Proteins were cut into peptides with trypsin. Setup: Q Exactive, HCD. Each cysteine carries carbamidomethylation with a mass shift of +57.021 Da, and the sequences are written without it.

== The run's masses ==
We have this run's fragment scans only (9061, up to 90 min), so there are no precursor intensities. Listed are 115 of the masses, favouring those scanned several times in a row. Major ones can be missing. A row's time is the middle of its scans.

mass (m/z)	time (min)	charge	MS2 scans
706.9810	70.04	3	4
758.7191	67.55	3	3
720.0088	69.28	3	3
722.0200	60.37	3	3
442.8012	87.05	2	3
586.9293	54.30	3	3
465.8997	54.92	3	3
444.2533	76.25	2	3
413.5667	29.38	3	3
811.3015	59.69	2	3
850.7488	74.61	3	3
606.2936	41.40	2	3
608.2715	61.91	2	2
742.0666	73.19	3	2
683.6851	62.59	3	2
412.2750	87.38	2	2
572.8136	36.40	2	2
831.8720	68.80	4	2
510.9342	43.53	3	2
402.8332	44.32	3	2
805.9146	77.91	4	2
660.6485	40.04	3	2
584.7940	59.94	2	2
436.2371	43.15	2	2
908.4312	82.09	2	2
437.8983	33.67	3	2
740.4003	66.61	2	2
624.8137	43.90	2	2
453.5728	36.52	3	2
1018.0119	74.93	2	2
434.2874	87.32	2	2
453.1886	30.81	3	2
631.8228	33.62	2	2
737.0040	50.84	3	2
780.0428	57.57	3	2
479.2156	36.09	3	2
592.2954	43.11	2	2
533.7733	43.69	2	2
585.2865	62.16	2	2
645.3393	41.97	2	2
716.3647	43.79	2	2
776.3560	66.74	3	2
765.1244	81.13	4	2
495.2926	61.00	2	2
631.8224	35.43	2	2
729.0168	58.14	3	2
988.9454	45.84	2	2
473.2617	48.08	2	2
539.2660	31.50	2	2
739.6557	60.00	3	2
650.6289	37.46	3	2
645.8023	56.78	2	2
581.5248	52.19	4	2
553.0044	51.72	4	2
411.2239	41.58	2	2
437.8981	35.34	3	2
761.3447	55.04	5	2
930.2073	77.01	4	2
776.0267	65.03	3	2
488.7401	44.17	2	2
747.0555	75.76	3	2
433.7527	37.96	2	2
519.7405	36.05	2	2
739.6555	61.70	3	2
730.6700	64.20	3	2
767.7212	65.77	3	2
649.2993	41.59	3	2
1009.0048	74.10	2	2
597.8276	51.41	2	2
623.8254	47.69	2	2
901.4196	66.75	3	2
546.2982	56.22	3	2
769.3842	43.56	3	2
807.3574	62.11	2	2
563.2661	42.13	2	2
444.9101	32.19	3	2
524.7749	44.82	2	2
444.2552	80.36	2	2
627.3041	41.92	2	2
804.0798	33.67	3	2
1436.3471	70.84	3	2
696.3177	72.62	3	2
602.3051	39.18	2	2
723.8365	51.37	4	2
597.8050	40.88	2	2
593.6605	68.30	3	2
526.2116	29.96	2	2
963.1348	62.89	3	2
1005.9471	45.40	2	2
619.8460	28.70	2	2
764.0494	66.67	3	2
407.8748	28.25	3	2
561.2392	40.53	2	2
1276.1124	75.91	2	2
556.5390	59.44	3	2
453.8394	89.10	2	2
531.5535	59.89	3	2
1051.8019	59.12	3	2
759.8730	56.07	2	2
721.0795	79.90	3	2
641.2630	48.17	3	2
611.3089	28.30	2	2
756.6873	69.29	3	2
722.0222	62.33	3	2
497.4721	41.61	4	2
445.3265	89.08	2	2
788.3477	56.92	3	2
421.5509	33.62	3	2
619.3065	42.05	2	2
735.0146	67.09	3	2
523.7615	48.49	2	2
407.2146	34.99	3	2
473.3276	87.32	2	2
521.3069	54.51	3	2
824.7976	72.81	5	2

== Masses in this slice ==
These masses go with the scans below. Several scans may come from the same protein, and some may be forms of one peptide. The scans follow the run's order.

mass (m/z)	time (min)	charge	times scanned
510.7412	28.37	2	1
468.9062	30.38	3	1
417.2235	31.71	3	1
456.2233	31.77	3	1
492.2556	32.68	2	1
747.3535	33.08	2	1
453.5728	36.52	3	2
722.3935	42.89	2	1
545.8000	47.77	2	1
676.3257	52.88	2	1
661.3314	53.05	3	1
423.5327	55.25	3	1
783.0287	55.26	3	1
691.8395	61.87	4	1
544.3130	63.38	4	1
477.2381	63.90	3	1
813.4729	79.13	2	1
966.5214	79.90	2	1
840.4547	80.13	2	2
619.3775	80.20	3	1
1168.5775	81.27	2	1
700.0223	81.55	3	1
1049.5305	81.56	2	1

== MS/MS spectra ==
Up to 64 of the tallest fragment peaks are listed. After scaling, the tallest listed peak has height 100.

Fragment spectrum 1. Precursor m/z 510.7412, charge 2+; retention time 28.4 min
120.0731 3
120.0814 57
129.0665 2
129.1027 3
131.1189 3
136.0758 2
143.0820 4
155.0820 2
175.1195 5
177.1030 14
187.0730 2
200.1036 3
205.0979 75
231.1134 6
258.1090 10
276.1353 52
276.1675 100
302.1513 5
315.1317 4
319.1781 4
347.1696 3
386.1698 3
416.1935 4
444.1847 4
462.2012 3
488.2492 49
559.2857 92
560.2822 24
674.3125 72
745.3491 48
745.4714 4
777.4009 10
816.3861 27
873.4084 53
Assigned peaks: 120.0814 is imm F; 129.0665 is GA internal; 143.0820 is AA internal; 175.1195 is y1; 177.1030 is a2; 187.0730 is AD internal; 200.1036 is GAA internal; 205.0979 is b2; 258.1090 is AAD internal; 276.1353 is b3; 276.1675 is y2; 315.1317 is GAAD internal; 319.1781 is a4; 347.1696 is b4; 444.1847 is b5-H2O; 462.2012 is b5; 488.2492 is y4; 559.2857 is y5; 674.3125 is y6; 745.3491 is y7; 816.3861 is y8; 873.4084 is y9
Best match: FGAADAPDTR
Confidence in the match: high
Other possibilities: none

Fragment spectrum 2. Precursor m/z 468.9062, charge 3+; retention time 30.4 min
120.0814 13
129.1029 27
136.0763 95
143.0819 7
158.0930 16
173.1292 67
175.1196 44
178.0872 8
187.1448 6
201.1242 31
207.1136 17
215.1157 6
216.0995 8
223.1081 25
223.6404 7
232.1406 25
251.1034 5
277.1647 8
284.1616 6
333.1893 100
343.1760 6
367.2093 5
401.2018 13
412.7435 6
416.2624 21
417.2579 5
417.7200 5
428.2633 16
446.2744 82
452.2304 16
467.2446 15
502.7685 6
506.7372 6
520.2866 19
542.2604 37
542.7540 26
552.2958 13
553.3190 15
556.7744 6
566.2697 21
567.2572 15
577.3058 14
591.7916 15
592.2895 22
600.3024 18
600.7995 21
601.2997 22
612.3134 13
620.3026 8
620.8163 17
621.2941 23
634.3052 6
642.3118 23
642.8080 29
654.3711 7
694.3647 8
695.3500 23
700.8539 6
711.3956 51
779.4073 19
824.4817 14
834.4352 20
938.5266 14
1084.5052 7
Assigned peaks: 136.0763 is imm Y; 158.0930 is y1-NH3; 175.1196 is y1; 223.1081 is a2; 251.1034 is b2; 277.1647 is y5++; 412.7435 is y8++; 416.2624 is y4; 520.2866 is y10++; 553.3190 is y5; 577.3058 is y11++; 612.3134 is y12-NH3++; 620.8163 is y12++; 654.3711 is y6; 694.3647 is y7-NH3; 711.3956 is y7; 824.4817 is y8; 938.5266 is y9
Best match: YSNTNLGTHGAIR as its M+1 isotope
Confidence in the match: high
Other possibilities: none

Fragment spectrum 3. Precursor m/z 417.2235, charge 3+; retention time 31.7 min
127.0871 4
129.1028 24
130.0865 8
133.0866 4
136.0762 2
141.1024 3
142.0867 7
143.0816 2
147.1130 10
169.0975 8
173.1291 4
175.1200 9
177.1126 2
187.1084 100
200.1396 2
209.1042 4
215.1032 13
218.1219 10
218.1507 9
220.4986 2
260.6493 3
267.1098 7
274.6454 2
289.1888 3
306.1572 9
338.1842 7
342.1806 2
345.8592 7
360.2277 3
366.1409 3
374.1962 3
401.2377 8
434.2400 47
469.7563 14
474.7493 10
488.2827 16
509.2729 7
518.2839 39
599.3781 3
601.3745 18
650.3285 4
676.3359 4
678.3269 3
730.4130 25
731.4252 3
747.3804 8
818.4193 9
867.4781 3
Assigned peaks: 129.1028 is y1-H2O; 130.0865 is y1-NH3; 141.1024 is PA-CO internal; 143.0816 is AA internal; 147.1130 is y1; 169.0975 is PA internal; 187.1084 is a2; 200.1396 is y2-H2O; 209.1042 is AH internal; 215.1032 is b2; 218.1507 is y2; 267.1098 is HE internal; 289.1888 is y3; 306.1572 is PAH internal; 345.8592 is y11+++; 360.2277 is y4; 434.2400 is y9++; 469.7563 is y10++; 488.2827 is y6; 509.2729 is y11-H2O++; 518.2839 is y11++; 601.3745 is y7; 730.4130 is y8; 867.4781 is y9
Best match: DVPAHELGAAAAK
Confidence in the match: high
Other possibilities: none

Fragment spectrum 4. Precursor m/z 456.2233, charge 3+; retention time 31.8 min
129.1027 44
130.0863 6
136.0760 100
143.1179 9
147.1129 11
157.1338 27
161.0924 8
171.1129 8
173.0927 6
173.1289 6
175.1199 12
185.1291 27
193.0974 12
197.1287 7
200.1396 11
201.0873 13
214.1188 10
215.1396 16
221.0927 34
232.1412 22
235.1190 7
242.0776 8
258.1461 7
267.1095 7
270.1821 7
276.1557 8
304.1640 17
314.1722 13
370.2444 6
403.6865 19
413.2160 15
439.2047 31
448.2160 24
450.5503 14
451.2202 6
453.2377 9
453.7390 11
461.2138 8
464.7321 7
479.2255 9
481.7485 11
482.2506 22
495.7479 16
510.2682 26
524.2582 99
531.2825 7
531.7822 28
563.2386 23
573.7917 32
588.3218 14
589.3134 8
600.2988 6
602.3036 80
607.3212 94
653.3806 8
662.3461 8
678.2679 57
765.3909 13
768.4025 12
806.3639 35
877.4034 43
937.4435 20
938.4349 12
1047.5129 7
Assigned peaks: 136.0760 is imm Y; 143.1179 is GL-CO internal; 171.1129 is GL internal; 175.1199 is y1; 193.0974 is a2; 200.1396 is AK internal; 214.1188 is GVG internal; 221.0927 is b2; 232.1412 is y2; 270.1821 is VGL internal; 370.2444 is GLAK internal; 403.6865 is y7++; 439.2047 is y8++; 448.2160 is y4; 450.5503 is p-NH3+++; 495.7479 is y9++; 524.2582 is y10++; 563.2386 is y5; 573.7917 is y11++; 602.3036 is y12++; 678.2679 is y6; 806.3639 is y7; 877.4034 is y8; 1047.5129 is y10
Best match: YGVGLAKDDSEGR
Confidence in the match: high
Other possibilities: none
Probable co-eluting peptide: LAELGDSAPPHEK, charge 3, m/z 455.23; its peaks: 147.1129 is y1; 185.1291 is b2; 276.1557 is y2; 314.1722 is b3; 413.2160 is y3; 510.2682 is y4; 607.3212 is y5; 765.3909 is y7; 937.4435 is y9

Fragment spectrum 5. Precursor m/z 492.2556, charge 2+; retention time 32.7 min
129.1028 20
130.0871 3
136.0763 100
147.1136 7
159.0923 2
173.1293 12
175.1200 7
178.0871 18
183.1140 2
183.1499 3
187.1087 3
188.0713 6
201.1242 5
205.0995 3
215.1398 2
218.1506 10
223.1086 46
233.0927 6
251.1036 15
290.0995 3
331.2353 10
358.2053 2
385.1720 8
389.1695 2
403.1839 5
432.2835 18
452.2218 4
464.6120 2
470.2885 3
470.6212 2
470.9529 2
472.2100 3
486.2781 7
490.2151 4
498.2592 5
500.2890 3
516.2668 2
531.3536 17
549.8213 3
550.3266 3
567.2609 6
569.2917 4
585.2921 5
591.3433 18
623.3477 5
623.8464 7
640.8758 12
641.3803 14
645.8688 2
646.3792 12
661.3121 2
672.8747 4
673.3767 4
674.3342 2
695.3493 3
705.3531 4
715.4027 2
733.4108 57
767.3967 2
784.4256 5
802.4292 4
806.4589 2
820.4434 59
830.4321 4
Assigned peaks: 129.1028 is y1-H2O; 130.0871 is y1-NH3; 136.0763 is imm Y; 147.1136 is y1; 201.1242 is y2-NH3; 215.1398 is TL internal; 218.1506 is y2; 223.1086 is a2; 233.0927 is b2-H2O; 251.1036 is b2; 290.0995 is SSD internal; 331.2353 is y3; 358.2053 is y7-H2O++; 389.1695 is SSDV internal; 403.1839 is SDVT internal; 432.2835 is y4; 531.3536 is y5; 646.3792 is y6; 715.4027 is y7-H2O; 733.4108 is y7; 802.4292 is y8-H2O; 820.4434 is y8
Best match: YSSDVTLAK
Confidence in the match: high
Other possibilities: none

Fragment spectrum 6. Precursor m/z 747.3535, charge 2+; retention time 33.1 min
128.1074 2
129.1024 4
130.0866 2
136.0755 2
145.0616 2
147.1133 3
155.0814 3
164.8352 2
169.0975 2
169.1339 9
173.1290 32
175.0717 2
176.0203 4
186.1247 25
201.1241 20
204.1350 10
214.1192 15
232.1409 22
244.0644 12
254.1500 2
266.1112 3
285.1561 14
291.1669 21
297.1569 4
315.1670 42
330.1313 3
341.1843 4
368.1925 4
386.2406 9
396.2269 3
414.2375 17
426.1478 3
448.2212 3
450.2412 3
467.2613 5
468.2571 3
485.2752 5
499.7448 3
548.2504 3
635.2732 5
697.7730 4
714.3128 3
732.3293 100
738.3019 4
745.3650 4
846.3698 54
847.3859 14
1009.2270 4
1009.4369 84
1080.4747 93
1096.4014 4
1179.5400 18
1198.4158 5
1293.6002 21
Assigned peaks: 136.0755 is imm Y; 145.0616 is SG internal; 173.1290 is a2; 186.1247 is VN-CO internal; 201.1241 is b2; 214.1192 is VN internal; 232.1409 is y2; 285.1561 is NVA internal; 297.1569 is b3-H2O; 315.1670 is b3; 386.2406 is a4; 396.2269 is b4-H2O; 414.2375 is b4; 448.2212 is NVAY internal; 467.2613 is b5-H2O; 485.2752 is b5; 548.2504 is y6; 635.2732 is y7; 714.3128 is y8-H2O; 732.3293 is y8; 745.3650 is b7-NH3; 846.3698 is y9; 1009.4369 is y10; 1080.4747 is y11; 1179.5400 is y12; 1293.6002 is y13
Best match: TVNVAYNPSGSGDGR
Confidence in the match: high
Other possibilities: none

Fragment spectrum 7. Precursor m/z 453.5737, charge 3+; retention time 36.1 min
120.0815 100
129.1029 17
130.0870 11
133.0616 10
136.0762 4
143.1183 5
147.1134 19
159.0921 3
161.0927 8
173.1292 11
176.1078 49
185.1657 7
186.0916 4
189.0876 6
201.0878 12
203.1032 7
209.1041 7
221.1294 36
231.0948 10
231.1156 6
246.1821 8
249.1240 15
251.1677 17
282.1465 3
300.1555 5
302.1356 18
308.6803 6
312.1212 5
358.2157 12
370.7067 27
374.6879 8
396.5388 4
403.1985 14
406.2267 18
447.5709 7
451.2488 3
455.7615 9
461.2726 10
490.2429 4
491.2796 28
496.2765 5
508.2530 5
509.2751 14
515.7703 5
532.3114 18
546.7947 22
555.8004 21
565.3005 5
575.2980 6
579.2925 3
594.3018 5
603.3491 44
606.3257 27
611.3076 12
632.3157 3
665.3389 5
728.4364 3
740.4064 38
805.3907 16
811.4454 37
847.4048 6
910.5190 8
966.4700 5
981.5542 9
Assigned peaks: 120.0815 is imm F; 129.1029 is y1-H2O; 130.0870 is y1-NH3; 147.1134 is y1; 201.0878 is EA internal; 209.1041 is AH internal; 221.1294 is a2; 231.1156 is b2-H2O; 246.1821 is y2; 249.1240 is b2; 282.1465 is EAV-H2O internal; 300.1555 is EAV internal; 302.1356 is TEA internal; 370.7067 is y7++; 406.2267 is y8++; 447.5709 is p-H2O+++; 455.7615 is y9++; 461.2726 is y4; 491.2796 is y10++; 532.3114 is y5; 546.7947 is y11-H2O++; 555.8004 is y11++; 603.3491 is y6; 606.3257 is y12++; 740.4064 is y7; 811.4454 is y8; 910.5190 is y9; 981.5542 is y10
Best match: FTEAVAHAASQVK
Confidence in the match: high
Other possibilities: none

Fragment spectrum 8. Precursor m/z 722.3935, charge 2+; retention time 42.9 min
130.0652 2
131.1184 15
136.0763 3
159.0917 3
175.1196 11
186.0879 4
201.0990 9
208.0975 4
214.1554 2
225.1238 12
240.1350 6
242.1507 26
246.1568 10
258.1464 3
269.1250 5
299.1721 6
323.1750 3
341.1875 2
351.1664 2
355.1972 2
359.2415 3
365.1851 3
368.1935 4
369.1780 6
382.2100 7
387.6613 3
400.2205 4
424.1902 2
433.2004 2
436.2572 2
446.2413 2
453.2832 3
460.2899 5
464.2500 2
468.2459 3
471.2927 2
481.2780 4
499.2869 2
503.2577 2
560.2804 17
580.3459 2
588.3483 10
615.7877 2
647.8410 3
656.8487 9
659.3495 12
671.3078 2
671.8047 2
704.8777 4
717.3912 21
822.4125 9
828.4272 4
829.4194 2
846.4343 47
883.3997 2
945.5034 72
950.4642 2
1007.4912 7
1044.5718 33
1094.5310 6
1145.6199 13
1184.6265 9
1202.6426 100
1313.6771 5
Assigned peaks: 175.1196 is y1; 186.0879 is QG internal; 214.1554 is a2; 225.1238 is b2-NH3; 240.1350 is GTV-H2O internal; 242.1507 is b2; 246.1568 is y2; 258.1464 is GTV internal; 299.1721 is b3; 359.2415 is y3; 382.2100 is b4-H2O; 400.2205 is b4; 460.2899 is y4; 464.2500 is y8-H2O++; 471.2927 is a5; 481.2780 is b5-H2O; 499.2869 is b5; 580.3459 is b6-H2O; 588.3483 is y5; 656.8487 is y12-H2O++; 717.3912 is y6; 828.4272 is y7-H2O; 846.4343 is y7; 945.5034 is y8; 1044.5718 is y9; 1145.6199 is y10; 1184.6265 is y11-H2O; 1202.6426 is y11; 1313.6771 is y12-NH3
Best match: LQGTVVEEQTLAR
Confidence in the match: high
Other possibilities: none

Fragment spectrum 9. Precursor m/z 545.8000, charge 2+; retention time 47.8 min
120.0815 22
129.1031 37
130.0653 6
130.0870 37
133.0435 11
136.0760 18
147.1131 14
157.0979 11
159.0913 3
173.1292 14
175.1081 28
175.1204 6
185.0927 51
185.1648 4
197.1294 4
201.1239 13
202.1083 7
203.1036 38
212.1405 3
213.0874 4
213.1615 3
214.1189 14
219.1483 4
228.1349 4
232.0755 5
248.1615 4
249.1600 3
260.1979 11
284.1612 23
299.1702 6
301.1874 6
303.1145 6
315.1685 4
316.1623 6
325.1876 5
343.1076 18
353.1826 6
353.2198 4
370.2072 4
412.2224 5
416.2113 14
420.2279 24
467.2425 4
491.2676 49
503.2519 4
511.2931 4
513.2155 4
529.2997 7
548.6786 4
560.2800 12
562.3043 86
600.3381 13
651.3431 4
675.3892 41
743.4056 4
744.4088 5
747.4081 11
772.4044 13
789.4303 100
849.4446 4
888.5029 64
Assigned peaks: 129.1031 is y1-H2O; 130.0870 is y1-NH3; 133.0435 is imm C(cam); 147.1131 is y1; 173.1292 is TV-CO internal; 175.1081 is a2; 185.0927 is b2-H2O; 201.1239 is TV internal; 203.1036 is b2; 214.1189 is VN internal; 228.1349 is NL internal; 232.0755 is AC internal; 260.1979 is y2; 284.1612 is b3-H2O; 299.1702 is NLA internal; 303.1145 is AAC internal; 315.1685 is TVN internal; 370.2072 is NLAA internal; 416.2113 is b4; 420.2279 is y3; 491.2676 is y4; 511.2931 is b5-H2O; 529.2997 is b5; 562.3043 is y5; 600.3381 is b6; 675.3892 is y6; 772.4044 is y7-NH3; 789.4303 is y7; 888.5029 is y8
Best match: TTVNLAACIK
Confidence in the match: high
Other possibilities: none

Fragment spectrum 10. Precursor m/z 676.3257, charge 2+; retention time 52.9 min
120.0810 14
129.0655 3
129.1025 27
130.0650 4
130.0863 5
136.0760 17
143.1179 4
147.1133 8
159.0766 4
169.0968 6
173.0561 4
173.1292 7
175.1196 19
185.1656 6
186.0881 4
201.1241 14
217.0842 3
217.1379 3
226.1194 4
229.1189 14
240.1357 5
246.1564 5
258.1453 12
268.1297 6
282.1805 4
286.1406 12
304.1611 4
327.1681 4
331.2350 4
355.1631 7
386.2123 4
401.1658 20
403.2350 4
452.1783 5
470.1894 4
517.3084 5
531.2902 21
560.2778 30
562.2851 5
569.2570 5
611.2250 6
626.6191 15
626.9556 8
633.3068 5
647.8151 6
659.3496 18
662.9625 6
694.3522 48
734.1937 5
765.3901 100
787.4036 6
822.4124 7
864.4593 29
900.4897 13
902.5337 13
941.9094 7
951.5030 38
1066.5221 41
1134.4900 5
Assigned peaks: 136.0760 is imm Y; 173.0561 is b2; 175.1196 is y1; 201.1241 is LD-CO internal; 229.1189 is LD internal; 258.1453 is a3; 268.1297 is b3-H2O; 286.1406 is b3; 304.1611 is y2; 401.1658 is b4; 403.2350 is y3; 470.1894 is b5-H2O; 531.2902 is y4; 569.2570 is b6-H2O; 694.3522 is y5; 765.3901 is y6; 864.4593 is y7; 951.5030 is y8; 1066.5221 is y9
Best match: N(+0.98)GLDSVAYQVER
Confidence in the match: high
Other possibilities: none

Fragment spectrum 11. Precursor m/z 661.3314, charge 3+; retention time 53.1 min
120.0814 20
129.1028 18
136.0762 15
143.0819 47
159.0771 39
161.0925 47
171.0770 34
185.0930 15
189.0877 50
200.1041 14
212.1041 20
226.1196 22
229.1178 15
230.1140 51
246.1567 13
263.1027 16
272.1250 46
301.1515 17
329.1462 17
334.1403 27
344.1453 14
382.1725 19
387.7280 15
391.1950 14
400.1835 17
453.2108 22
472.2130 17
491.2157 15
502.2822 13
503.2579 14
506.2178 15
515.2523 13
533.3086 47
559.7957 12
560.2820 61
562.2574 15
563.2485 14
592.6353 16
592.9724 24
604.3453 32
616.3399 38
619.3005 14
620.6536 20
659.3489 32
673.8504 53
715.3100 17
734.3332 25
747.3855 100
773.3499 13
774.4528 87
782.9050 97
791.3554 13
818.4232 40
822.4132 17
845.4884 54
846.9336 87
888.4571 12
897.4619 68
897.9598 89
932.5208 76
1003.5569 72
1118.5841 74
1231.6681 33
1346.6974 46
Assigned peaks: 120.0814 is imm F; 129.1028 is y1-H2O; 143.0819 is AA internal; 159.0771 is TG internal; 161.0925 is a2; 171.0770 is b2-H2O; 189.0877 is b2; 200.1041 is GAA internal; 212.1041 is TGA-H2O internal; 229.1178 is DL internal; 230.1140 is TGA internal; 263.1027 is FD internal; 272.1250 is b3-H2O; 301.1515 is TGAA internal; 329.1462 is b4-H2O; 334.1403 is AFD internal; 344.1453 is DLD internal; 387.7280 is y8++; 400.1835 is b5-H2O; 491.2157 is FDLD internal; 502.2822 is y11++; 533.3086 is y5; 559.7957 is y12++; 604.3453 is y6; 616.3399 is y13++; 673.8504 is y14++; 747.3855 is y15++; 774.4528 is y8; 782.9050 is y16++; 818.4232 is y17++; 845.4884 is y9; 846.9336 is y18++; 888.4571 is y19-H2O++; 897.4619 is y19++; 897.9598 is y19++ 13C; 932.5208 is y10; 1003.5569 is y11; 1118.5841 is y12; 1231.6681 is y13; 1346.6974 is y14
Best match: STTGAAFDLDASAIGAGSNKK
Confidence in the match: high
Other possibilities: none

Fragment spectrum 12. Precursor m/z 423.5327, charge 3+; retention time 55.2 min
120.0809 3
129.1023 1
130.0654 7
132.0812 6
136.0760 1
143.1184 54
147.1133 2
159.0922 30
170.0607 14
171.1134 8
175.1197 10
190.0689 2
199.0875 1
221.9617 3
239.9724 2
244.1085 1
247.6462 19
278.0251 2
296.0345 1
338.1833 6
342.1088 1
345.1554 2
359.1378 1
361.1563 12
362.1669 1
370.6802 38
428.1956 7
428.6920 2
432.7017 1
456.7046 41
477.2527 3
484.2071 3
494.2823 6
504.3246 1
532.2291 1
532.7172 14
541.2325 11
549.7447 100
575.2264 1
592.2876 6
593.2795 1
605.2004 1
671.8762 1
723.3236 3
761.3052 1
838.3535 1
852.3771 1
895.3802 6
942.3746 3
Assigned peaks: 136.0760 is imm Y; 143.1184 is a2; 159.0922 is imm W; 171.1134 is b2; 175.1197 is y1; 244.1085 is WG internal; 247.6462 is y3++; 338.1833 is y2; 359.1378 is WGD internal; 362.1669 is y5-NH3++; 370.6802 is y5++; 428.1956 is y6++; 456.7046 is y7++; 494.2823 is y3; 541.2325 is y8-NH3++; 549.7447 is y8++; 592.2876 is y4-NH3; 723.3236 is y5-NH3; 838.3535 is y6-NH3; 895.3802 is y7-NH3
Best match: GIWGDMDRYR
Confidence in the match: high
Other possibilities: none

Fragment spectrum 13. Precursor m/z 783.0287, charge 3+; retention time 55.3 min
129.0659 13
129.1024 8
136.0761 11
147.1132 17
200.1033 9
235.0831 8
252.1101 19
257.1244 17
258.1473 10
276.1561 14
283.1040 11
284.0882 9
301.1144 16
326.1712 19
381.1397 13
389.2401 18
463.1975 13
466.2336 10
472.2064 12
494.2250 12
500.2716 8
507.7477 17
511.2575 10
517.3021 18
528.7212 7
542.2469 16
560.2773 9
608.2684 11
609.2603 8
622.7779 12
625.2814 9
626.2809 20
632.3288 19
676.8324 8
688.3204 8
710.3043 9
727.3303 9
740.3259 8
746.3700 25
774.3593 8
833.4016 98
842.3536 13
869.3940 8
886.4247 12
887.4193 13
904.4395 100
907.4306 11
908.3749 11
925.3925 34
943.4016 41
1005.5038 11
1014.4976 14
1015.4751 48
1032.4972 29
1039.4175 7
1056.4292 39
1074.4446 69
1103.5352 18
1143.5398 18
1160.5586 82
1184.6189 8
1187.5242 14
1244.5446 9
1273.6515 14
Assigned peaks: 129.0659 is GA internal; 129.1024 is y1-H2O; 147.1132 is y1; 200.1033 is AQ internal; 257.1244 is GAQ internal; 258.1473 is y2-H2O; 276.1561 is y2; 283.1040 is b3-H2O; 284.0882 is b3-NH3; 301.1144 is b3; 326.1712 is DPL internal; 381.1397 is b4-NH3; 389.2401 is y3; 494.2250 is b5-NH3; 500.2716 is y4-NH3; 507.7477 is y9-H2O++; 511.2575 is b5; 517.3021 is y4; 542.2469 is PLDTD internal; 608.2684 is b6-H2O; 626.2809 is b6; 632.3288 is y5; 710.3043 is b7-NH3; 727.3303 is b7; 746.3700 is y6; 833.4016 is y7; 842.3536 is b8; 886.4247 is y8-H2O; 887.4193 is y8-NH3; 904.4395 is y8; 925.3925 is b9-H2O; 943.4016 is b9; 1015.4751 is y9-NH3; 1032.4972 is y9; 1056.4292 is b10-H2O; 1074.4446 is b10; 1103.5352 is y10; 1143.5398 is y11-NH3; 1160.5586 is y11; 1187.5242 is b11; 1244.5446 is b12; 1273.6515 is y12
Best match: QGDPLDTDTMIGAQASNDQLEK
Confidence in the match: high
Other possibilities: none

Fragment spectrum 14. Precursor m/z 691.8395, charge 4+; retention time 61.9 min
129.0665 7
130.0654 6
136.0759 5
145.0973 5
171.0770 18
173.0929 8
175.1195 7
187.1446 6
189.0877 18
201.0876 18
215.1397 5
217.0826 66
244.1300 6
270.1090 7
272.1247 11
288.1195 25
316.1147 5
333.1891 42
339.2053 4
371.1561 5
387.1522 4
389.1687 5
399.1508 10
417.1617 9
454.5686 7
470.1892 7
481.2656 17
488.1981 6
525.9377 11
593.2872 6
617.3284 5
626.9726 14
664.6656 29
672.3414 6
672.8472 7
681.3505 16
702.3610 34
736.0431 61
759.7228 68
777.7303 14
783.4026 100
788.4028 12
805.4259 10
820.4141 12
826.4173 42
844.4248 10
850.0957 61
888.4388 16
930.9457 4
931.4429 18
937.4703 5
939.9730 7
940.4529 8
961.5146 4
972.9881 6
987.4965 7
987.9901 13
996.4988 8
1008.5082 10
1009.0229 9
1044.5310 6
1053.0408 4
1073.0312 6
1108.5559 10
Assigned peaks: 145.0973 is AT-CO internal; 173.0929 is AT internal; 175.1195 is y1; 187.1446 is TL-CO internal; 189.0877 is a2; 201.0876 is AE internal; 215.1397 is TL internal; 217.0826 is b2; 244.1300 is AAT internal; 270.1090 is b3-H2O; 272.1247 is AEA internal; 288.1195 is b3; 316.1147 is DAE internal; 333.1891 is y3; 387.1522 is DAEA internal; 389.1687 is a4; 399.1508 is b4-H2O; 417.1617 is b4; 454.5686 is y11+++; 470.1892 is b5-H2O; 481.2656 is y8++; 488.1981 is b5; 525.9377 is y13+++; 593.2872 is y15+++; 626.9726 is y16+++; 664.6656 is y17+++; 672.3414 is y11-H2O++; 672.8472 is y11-H2O++ 13C; 681.3505 is y11++; 702.3610 is y18+++; 736.0431 is y19+++; 759.7228 is y20+++; 783.4026 is y21+++; 788.4028 is y13++; 805.4259 is y7; 826.4173 is y22+++; 850.0957 is y23+++; 888.4388 is y24+++; 930.9457 is y16-H2O++; 931.4429 is y16-NH3++; 961.5146 is y8; 987.4965 is b10; 987.9901 is y17-NH3++; 996.4988 is y17++; 1044.5310 is y18-NH3++; 1053.0408 is y18++
Best match: TDAEAATLITSDVDERDRPFLDGTR
Confidence in the match: high
Other possibilities: none

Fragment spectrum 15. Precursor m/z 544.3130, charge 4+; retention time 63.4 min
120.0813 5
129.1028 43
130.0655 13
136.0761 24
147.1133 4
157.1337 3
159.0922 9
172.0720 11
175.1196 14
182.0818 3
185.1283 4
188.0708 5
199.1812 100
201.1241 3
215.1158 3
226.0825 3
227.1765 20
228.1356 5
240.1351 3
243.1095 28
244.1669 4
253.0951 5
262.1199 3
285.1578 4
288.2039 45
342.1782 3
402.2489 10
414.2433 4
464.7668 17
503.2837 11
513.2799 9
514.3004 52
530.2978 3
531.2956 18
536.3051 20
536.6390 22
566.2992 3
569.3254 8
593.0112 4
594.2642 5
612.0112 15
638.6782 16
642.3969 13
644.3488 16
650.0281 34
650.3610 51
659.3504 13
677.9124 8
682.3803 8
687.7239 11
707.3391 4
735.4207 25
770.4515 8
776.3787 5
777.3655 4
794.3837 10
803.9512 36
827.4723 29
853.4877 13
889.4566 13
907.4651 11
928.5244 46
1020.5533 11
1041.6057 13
Assigned peaks: 172.0720 is NG internal; 175.1196 is y1; 199.1812 is a2; 201.1241 is LS internal; 227.1765 is b2; 228.1356 is IN internal; 243.1095 is NGA internal; 253.0951 is HD internal; 285.1578 is ING internal; 288.2039 is y2; 342.1782 is NGAV internal; 414.2433 is y7++; 464.7668 is y8++; 514.3004 is y4; 536.3051 is y14+++; 536.6390 is y14+++ 13C; 569.3254 is y15+++; 593.0112 is y16+++; 612.0112 is y17+++; 642.3969 is y5; 650.0281 is y18+++; 650.3610 is y18+++ 13C; 677.9124 is y12++; 687.7239 is y19+++; 735.4207 is y13++; 770.4515 is y6; 803.9512 is y14++; 827.4723 is y7; 853.4877 is y15++; 928.5244 is y8; 1020.5533 is b10; 1041.6057 is y9
Best match: LINGAVHDLSLITGQKPEIR
Confidence in the match: fairly high
Other possibilities: none

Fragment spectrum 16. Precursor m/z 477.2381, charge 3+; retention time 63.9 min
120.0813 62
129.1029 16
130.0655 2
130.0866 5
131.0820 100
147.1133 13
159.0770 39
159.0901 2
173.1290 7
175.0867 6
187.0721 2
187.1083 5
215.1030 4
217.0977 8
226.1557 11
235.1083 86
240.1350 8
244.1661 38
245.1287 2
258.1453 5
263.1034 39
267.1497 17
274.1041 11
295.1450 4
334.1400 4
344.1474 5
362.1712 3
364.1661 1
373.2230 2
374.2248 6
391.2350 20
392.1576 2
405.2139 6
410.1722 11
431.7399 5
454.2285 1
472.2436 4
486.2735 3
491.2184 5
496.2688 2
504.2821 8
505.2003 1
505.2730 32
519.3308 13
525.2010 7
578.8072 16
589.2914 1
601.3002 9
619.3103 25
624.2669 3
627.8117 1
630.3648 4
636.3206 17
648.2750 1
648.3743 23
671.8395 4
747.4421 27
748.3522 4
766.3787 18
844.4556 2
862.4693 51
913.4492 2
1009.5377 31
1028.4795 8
Assigned peaks: 120.0813 is imm F; 129.1029 is y1-H2O; 130.0866 is y1-NH3; 131.0820 is a2; 147.1133 is y1; 159.0770 is b2; 187.0721 is AD internal; 187.1083 is DV-CO internal; 215.1030 is DV internal; 226.1557 is y2-H2O; 235.1083 is DF-CO internal; 240.1350 is EK-H2O internal; 244.1661 is y2; 245.1287 is FP internal; 258.1453 is EK internal; 263.1034 is DF internal; 267.1497 is FF-CO internal; 274.1041 is b3; 295.1450 is FF internal; 334.1400 is ADF internal; 344.1474 is DVE internal; 362.1712 is FDV internal; 373.2230 is y3-H2O; 374.2248 is y6++; 391.2350 is y3; 405.2139 is EKF internal; 410.1722 is DFF internal; 431.7399 is y7++; 472.2436 is DVEK internal; 491.2184 is FDVE internal; 496.2688 is y8-H2O++; 504.2821 is VEKF internal; 505.2730 is y8++; 519.3308 is y4; 525.2010 is DFFD internal; 578.8072 is y9++; 627.8117 is y10-NH3++; 630.3648 is y5-H2O; 636.3206 is y10++; 648.3743 is y5; 671.8395 is y11++; 747.4421 is y6; 844.4556 is y7-H2O; 862.4693 is y7; 1009.5377 is y8
Best match: SADFFDVEKFPK
Confidence in the match: high
Other possibilities: none

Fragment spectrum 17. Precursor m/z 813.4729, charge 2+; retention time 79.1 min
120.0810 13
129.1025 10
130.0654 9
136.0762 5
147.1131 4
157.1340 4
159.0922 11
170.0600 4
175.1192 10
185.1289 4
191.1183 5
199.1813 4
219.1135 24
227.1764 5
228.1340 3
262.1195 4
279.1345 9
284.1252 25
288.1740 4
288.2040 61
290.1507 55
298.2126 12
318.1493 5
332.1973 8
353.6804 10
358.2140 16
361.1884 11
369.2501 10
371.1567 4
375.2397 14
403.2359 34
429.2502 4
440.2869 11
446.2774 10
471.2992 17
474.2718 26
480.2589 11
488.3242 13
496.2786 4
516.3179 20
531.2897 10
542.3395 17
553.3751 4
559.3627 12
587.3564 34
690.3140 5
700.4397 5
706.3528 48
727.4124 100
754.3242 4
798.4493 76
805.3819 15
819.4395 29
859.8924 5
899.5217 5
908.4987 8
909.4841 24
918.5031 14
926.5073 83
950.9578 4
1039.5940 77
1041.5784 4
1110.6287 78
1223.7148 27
Assigned peaks: 120.0810 is imm F; 157.1340 is AL-CO internal; 175.1192 is y1; 185.1289 is AL internal; 191.1183 is a2; 199.1813 is LL-CO internal; 219.1135 is b2; 227.1764 is LL internal; 228.1340 is VAG internal; 288.2040 is y2; 290.1507 is b3; 298.2126 is ALL internal; 332.1973 is FAL internal; 369.2501 is ALLA internal; 375.2397 is a4; 403.2359 is b4; 488.3242 is a5; 516.3179 is b5; 531.2897 is y5; 559.3627 is a6; 587.3564 is b6; 700.4397 is b7; 727.4124 is y7; 798.4493 is y8; 908.4987 is y9-H2O; 909.4841 is y9-NH3; 926.5073 is y9; 1039.5940 is y10; 1110.6287 is y11; 1223.7148 is b13
Best match: AFALLALQAPVAGDLR
Confidence in the match: high
Other possibilities: none

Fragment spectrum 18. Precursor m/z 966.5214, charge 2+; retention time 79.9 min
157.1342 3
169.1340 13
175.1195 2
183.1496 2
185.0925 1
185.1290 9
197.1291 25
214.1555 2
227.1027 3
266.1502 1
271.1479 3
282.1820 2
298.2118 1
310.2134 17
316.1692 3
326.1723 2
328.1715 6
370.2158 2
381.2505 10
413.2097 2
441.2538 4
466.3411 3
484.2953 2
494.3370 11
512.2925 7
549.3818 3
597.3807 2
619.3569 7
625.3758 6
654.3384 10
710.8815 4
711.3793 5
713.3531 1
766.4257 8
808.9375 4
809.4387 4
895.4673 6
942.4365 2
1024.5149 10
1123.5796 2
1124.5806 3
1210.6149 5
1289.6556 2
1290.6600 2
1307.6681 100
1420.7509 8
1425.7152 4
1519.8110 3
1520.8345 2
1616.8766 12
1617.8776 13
Assigned peaks: 157.1342 is a2; 169.1340 is PV-CO internal; 175.1195 is y1; 185.0925 is PS internal; 185.1290 is b2; 197.1291 is PV internal; 310.2134 is PVL internal; 316.1692 is b3; 328.1715 is MPV internal; 441.2538 is LMPV internal; 484.2953 is a5; 512.2925 is b5; 597.3807 is a6; 619.3569 is y5; 625.3758 is b6; 654.3384 is y11++; 710.8815 is y12++; 711.3793 is y12++ 13C; 766.4257 is y6; 808.9375 is y14++; 809.4387 is y14++ 13C; 895.4673 is y7; 1024.5149 is y8; 1123.5796 is y9; 1124.5806 is y9 13C; 1210.6149 is y10; 1289.6556 is y11-H2O; 1290.6600 is y11-H2O 13C; 1307.6681 is y11; 1420.7509 is y12; 1519.8110 is y13; 1616.8766 is y14; 1617.8776 is y14 13C
Best match: ALMPVLPSVEEFPYAIR
Confidence in the match: high
Other possibilities: none

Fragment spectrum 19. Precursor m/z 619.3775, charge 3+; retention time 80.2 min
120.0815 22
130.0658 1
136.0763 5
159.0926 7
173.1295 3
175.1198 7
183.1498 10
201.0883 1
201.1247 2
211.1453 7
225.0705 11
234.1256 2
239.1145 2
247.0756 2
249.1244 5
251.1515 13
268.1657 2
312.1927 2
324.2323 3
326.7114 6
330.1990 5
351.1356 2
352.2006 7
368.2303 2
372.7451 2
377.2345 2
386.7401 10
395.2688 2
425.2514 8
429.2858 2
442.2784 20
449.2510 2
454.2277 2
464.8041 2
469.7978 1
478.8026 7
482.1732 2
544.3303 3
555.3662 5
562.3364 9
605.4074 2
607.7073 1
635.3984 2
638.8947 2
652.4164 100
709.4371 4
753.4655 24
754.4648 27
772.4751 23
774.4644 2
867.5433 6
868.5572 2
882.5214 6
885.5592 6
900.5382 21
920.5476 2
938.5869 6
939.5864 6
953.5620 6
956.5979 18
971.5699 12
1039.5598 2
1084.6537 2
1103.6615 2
Assigned peaks: 120.0815 is imm F; 175.1198 is y1; 183.1498 is PL-CO internal; 211.1453 is PL internal; 239.1145 is HT internal; 249.1244 is FT internal; 251.1515 is b2; 268.1657 is PAV internal; 312.1927 is TPL internal; 324.2323 is LPL internal; 326.7114 is y6++; 330.1990 is b6++; 352.2006 is b3; 368.2303 is y7-H2O++; 377.2345 is y7++; 386.7401 is b7++; 395.2688 is PLLA internal; 425.2514 is y4-NH3; 442.2784 is y4; 449.2510 is b4; 469.7978 is b9-H2O++; 478.8026 is b9++; 544.3303 is b5-H2O; 555.3662 is y5; 562.3364 is b5; 605.4074 is PLPLLA internal; 638.8947 is y12-H2O++; 652.4164 is y6; 753.4655 is y7; 754.4648 is b7-H2O; 772.4751 is b7; 867.5433 is b8-H2O; 882.5214 is y8-H2O; 885.5592 is b8; 900.5382 is y8; 938.5869 is b9-H2O; 939.5864 is b9-H2O 13C; 953.5620 is y9-H2O; 956.5979 is b9; 971.5699 is y9; 1084.6537 is y10; 1103.6615 is b10
Best match: LHTPLPLLAFTPLPAVR
Confidence in the match: high
Other possibilities: none

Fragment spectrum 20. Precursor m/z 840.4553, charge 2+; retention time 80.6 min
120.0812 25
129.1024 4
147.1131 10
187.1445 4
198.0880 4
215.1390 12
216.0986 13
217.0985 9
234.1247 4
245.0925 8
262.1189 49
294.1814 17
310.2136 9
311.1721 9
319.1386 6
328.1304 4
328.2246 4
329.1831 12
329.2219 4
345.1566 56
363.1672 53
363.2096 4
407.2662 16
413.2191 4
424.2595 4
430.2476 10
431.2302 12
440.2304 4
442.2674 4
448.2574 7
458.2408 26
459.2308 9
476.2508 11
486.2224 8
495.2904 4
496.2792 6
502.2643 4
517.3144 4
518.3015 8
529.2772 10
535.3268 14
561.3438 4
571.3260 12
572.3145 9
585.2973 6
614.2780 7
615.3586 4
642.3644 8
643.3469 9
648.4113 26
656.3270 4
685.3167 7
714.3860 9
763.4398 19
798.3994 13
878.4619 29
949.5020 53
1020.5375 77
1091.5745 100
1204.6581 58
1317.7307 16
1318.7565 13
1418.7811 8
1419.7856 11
Assigned peaks: 120.0812 is imm F; 129.1024 is y1-H2O; 147.1131 is y1; 187.1445 is TL-CO internal; 198.0880 is NT-H2O internal; 215.1390 is TL internal; 216.0986 is NT internal; 234.1247 is a2; 245.0925 is b2-NH3; 262.1189 is b2; 294.1814 is y2; 310.2136 is TLL-H2O internal; 311.1721 is NTL-H2O internal; 328.2246 is TLL internal; 329.1831 is NTL internal; 345.1566 is b3-H2O; 363.1672 is b3; 407.2662 is y3; 442.2674 is NTLL internal; 448.2574 is a4; 458.2408 is b4-H2O; 476.2508 is b4; 502.2643 is y9-NH3++; 517.3144 is y4-H2O; 518.3015 is y4-NH3; 535.3268 is y4; 571.3260 is b5-H2O; 572.3145 is b5-NH3; 642.3644 is b6-H2O; 643.3469 is b6-NH3; 648.4113 is y5; 714.3860 is b7-NH3; 763.4398 is y6; 878.4619 is y7; 949.5020 is y8; 1020.5375 is y9; 1091.5745 is y10; 1204.6581 is y11; 1418.7811 is y13; 1419.7856 is y13 13C
Best match: FNTLLAAADDLQLFK
Confidence in the match: high
Other possibilities: none

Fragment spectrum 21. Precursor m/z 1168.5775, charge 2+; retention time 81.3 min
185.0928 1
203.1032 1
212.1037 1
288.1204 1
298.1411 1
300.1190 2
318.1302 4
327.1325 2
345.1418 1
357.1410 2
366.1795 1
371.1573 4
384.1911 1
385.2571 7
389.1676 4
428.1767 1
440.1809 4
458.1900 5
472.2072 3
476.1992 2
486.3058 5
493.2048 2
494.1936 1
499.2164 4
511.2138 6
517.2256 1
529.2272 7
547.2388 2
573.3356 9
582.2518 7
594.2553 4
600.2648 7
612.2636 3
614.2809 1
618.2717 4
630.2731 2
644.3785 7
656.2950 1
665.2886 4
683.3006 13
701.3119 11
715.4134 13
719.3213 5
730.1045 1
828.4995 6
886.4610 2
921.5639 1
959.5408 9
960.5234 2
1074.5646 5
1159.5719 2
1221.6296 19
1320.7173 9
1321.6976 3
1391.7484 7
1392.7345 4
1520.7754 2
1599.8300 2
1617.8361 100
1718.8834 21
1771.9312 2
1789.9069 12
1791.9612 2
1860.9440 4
Assigned peaks: 185.0928 is b2-H2O; 203.1032 is b2; 288.1204 is TDA internal; 298.1411 is PEA internal; 300.1190 is b3-H2O; 318.1302 is b3; 345.1418 is DASA internal; 371.1573 is b4-H2O; 385.2571 is y3; 389.1676 is b4; 458.1900 is b5-H2O; 476.1992 is b5; 486.3058 is y4; 529.2272 is b6-H2O; 547.2388 is b6; 573.3356 is y5; 600.2648 is b7-H2O; 618.2717 is b7; 644.3785 is y6; 701.3119 is b8-H2O; 715.4134 is y7; 719.3213 is b8; 828.4995 is y8; 886.4610 is y17-H2O++; 959.5408 is y9; 1074.5646 is y10; 1159.5719 is p-H2O++; 1221.6296 is y11; 1320.7173 is y12; 1391.7484 is y13; 1520.7754 is y14; 1599.8300 is y15-H2O; 1617.8361 is y15; 1718.8834 is y16; 1771.9312 is y17-H2O; 1789.9069 is y17; 1860.9440 is y18
Best match: TTDASAATPEAVFDMIAASTPLR
Confidence in the match: high
Other possibilities: none

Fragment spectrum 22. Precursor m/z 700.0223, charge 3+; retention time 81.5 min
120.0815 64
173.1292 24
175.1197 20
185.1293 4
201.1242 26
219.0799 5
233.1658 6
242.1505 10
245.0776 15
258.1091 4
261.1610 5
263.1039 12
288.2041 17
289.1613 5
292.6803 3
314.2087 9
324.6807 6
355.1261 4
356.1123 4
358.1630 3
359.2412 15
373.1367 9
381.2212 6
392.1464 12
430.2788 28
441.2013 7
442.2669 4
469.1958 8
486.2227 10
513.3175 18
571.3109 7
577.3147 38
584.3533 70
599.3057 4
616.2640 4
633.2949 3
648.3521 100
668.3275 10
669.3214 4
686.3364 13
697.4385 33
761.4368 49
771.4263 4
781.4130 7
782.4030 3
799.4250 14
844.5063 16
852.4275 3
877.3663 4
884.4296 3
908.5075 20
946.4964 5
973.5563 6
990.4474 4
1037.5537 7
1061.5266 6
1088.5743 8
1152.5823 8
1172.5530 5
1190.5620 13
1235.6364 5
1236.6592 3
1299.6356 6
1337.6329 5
Assigned peaks: 120.0815 is imm F; 173.1292 is a2; 175.1197 is y1; 185.1293 is LA internal; 201.1242 is b2; 219.0799 is AM(+15.99) internal; 233.1658 is IF-CO internal; 242.1505 is IQ internal; 245.0776 is ED internal; 258.1091 is QE internal; 261.1610 is IF internal; 263.1039 is FD internal; 288.2041 is y2; 289.1613 is y5++; 292.6803 is y6-CH4SO++; 314.2087 is b3; 324.6807 is y6++; 355.1261 is QED-H2O internal; 358.1630 is EDI internal; 359.2412 is y3; 373.1367 is QED internal; 381.2212 is y7++; 392.1464 is FDE internal; 430.2788 is y4; 442.2669 is b4; 486.2227 is IQED internal; 513.3175 is y5-CH4SO; 571.3109 is b5; 577.3147 is y5; 584.3533 is y6-CH4SO; 648.3521 is y6; 668.3275 is b6-H2O; 686.3364 is b6; 697.4385 is y7-CH4SO; 761.4368 is y7; 771.4263 is a7; 781.4130 is b7-H2O; 782.4030 is b7-NH3; 799.4250 is b7; 844.5063 is y8-CH4SO; 908.5075 is y8; 946.4964 is b8; 973.5563 is y9-CH4SO; 1037.5537 is y9; 1061.5266 is b9; 1088.5743 is y10-CH4SO; 1152.5823 is y10; 1172.5530 is b10-H2O; 1190.5620 is b10; 1299.6356 is y11; 1337.6329 is b11
Best match: SLIQEDIFDEFLAM(+15.99)AAIR
Confidence in the match: high
Other possibilities: none

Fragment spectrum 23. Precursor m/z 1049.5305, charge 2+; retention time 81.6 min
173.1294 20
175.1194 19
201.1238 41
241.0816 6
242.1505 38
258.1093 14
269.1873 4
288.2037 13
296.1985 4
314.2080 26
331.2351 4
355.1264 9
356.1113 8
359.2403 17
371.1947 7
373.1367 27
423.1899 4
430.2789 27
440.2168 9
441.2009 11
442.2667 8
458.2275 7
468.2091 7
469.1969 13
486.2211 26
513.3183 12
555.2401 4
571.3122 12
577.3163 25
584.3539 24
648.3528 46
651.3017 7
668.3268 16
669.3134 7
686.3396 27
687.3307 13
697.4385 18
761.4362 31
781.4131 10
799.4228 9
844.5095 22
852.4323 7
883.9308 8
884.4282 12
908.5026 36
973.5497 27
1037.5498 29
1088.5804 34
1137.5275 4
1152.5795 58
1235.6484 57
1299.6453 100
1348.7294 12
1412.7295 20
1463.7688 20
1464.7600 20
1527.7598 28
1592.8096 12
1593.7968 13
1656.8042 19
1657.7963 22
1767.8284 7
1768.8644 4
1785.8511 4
The same neutral mass as scan 22, at another charge and at about the same time. The peaks in common include scan 22's y4, y5, y6, y7, y8, y9, y10 and y11.
Assigned peaks: 173.1294 is a2; 175.1194 is y1; 201.1238 is b2; 242.1505 is IQ internal; 258.1093 is QE internal; 288.2037 is y2; 296.1985 is b3-H2O; 314.2080 is b3; 355.1264 is QED-H2O internal; 359.2403 is y3; 371.1947 is IQE internal; 373.1367 is QED internal; 430.2789 is y4; 442.2667 is b4; 486.2211 is IQED internal; 513.3183 is y5-CH4SO; 571.3122 is b5; 577.3163 is y5; 584.3539 is y6-CH4SO; 648.3528 is y6; 668.3268 is b6-H2O; 669.3134 is b6-NH3; 686.3396 is b6; 697.4385 is y7-CH4SO; 761.4362 is y7; 781.4131 is b7-H2O; 799.4228 is b7; 844.5095 is y8-CH4SO; 883.9308 is y15-H2O++; 884.4282 is y15-NH3++; 908.5026 is y8; 973.5497 is y9-CH4SO; 1037.5498 is y9; 1088.5804 is y10-CH4SO; 1152.5795 is y10; 1235.6484 is y11-CH4SO; 1299.6453 is y11; 1348.7294 is y12-CH4SO; 1412.7295 is y12; 1527.7598 is y13; 1592.8096 is y14-CH4SO; 1656.8042 is y14; 1657.7963 is y14 13C; 1767.8284 is y15-NH3
Best match: SLIQEDIFDEFLAM(+15.99)AAIR
Confidence in the match: high
Other possibilities: none

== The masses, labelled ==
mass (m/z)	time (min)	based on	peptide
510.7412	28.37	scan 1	FGAADAPDTR
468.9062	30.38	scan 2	YSNTNLGTHGAIR as its M+1 isotope
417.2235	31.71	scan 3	DVPAHELGAAAAK
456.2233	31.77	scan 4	YGVGLAKDDSEGR
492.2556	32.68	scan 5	YSSDVTLAK
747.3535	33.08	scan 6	TVNVAYNPSGSGDGR
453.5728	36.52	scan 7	FTEAVAHAASQVK
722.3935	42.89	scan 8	LQGTVVEEQTLAR
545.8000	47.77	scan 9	TTVNLAACIK
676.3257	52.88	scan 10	N(+0.98)GLDSVAYQVER
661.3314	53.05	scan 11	STTGAAFDLDASAIGAGSNKK
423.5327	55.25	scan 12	GIWGDMDRYR
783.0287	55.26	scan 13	QGDPLDTDTMIGAQASNDQLEK
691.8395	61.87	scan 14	TDAEAATLITSDVDERDRPFLDGTR
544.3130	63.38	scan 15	LINGAVHDLSLITGQKPEIR
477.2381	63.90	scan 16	SADFFDVEKFPK
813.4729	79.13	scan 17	AFALLALQAPVAGDLR
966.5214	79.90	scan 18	ALMPVLPSVEEFPYAIR
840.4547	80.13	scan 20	FNTLLAAADDLQLFK
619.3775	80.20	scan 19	LHTPLPLLAFTPLPAVR
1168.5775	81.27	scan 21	TTDASAATPEAVFDMIAASTPLR
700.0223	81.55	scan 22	SLIQEDIFDEFLAM(+15.99)AAIR
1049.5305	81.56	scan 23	SLIQEDIFDEFLAM(+15.99)AAIR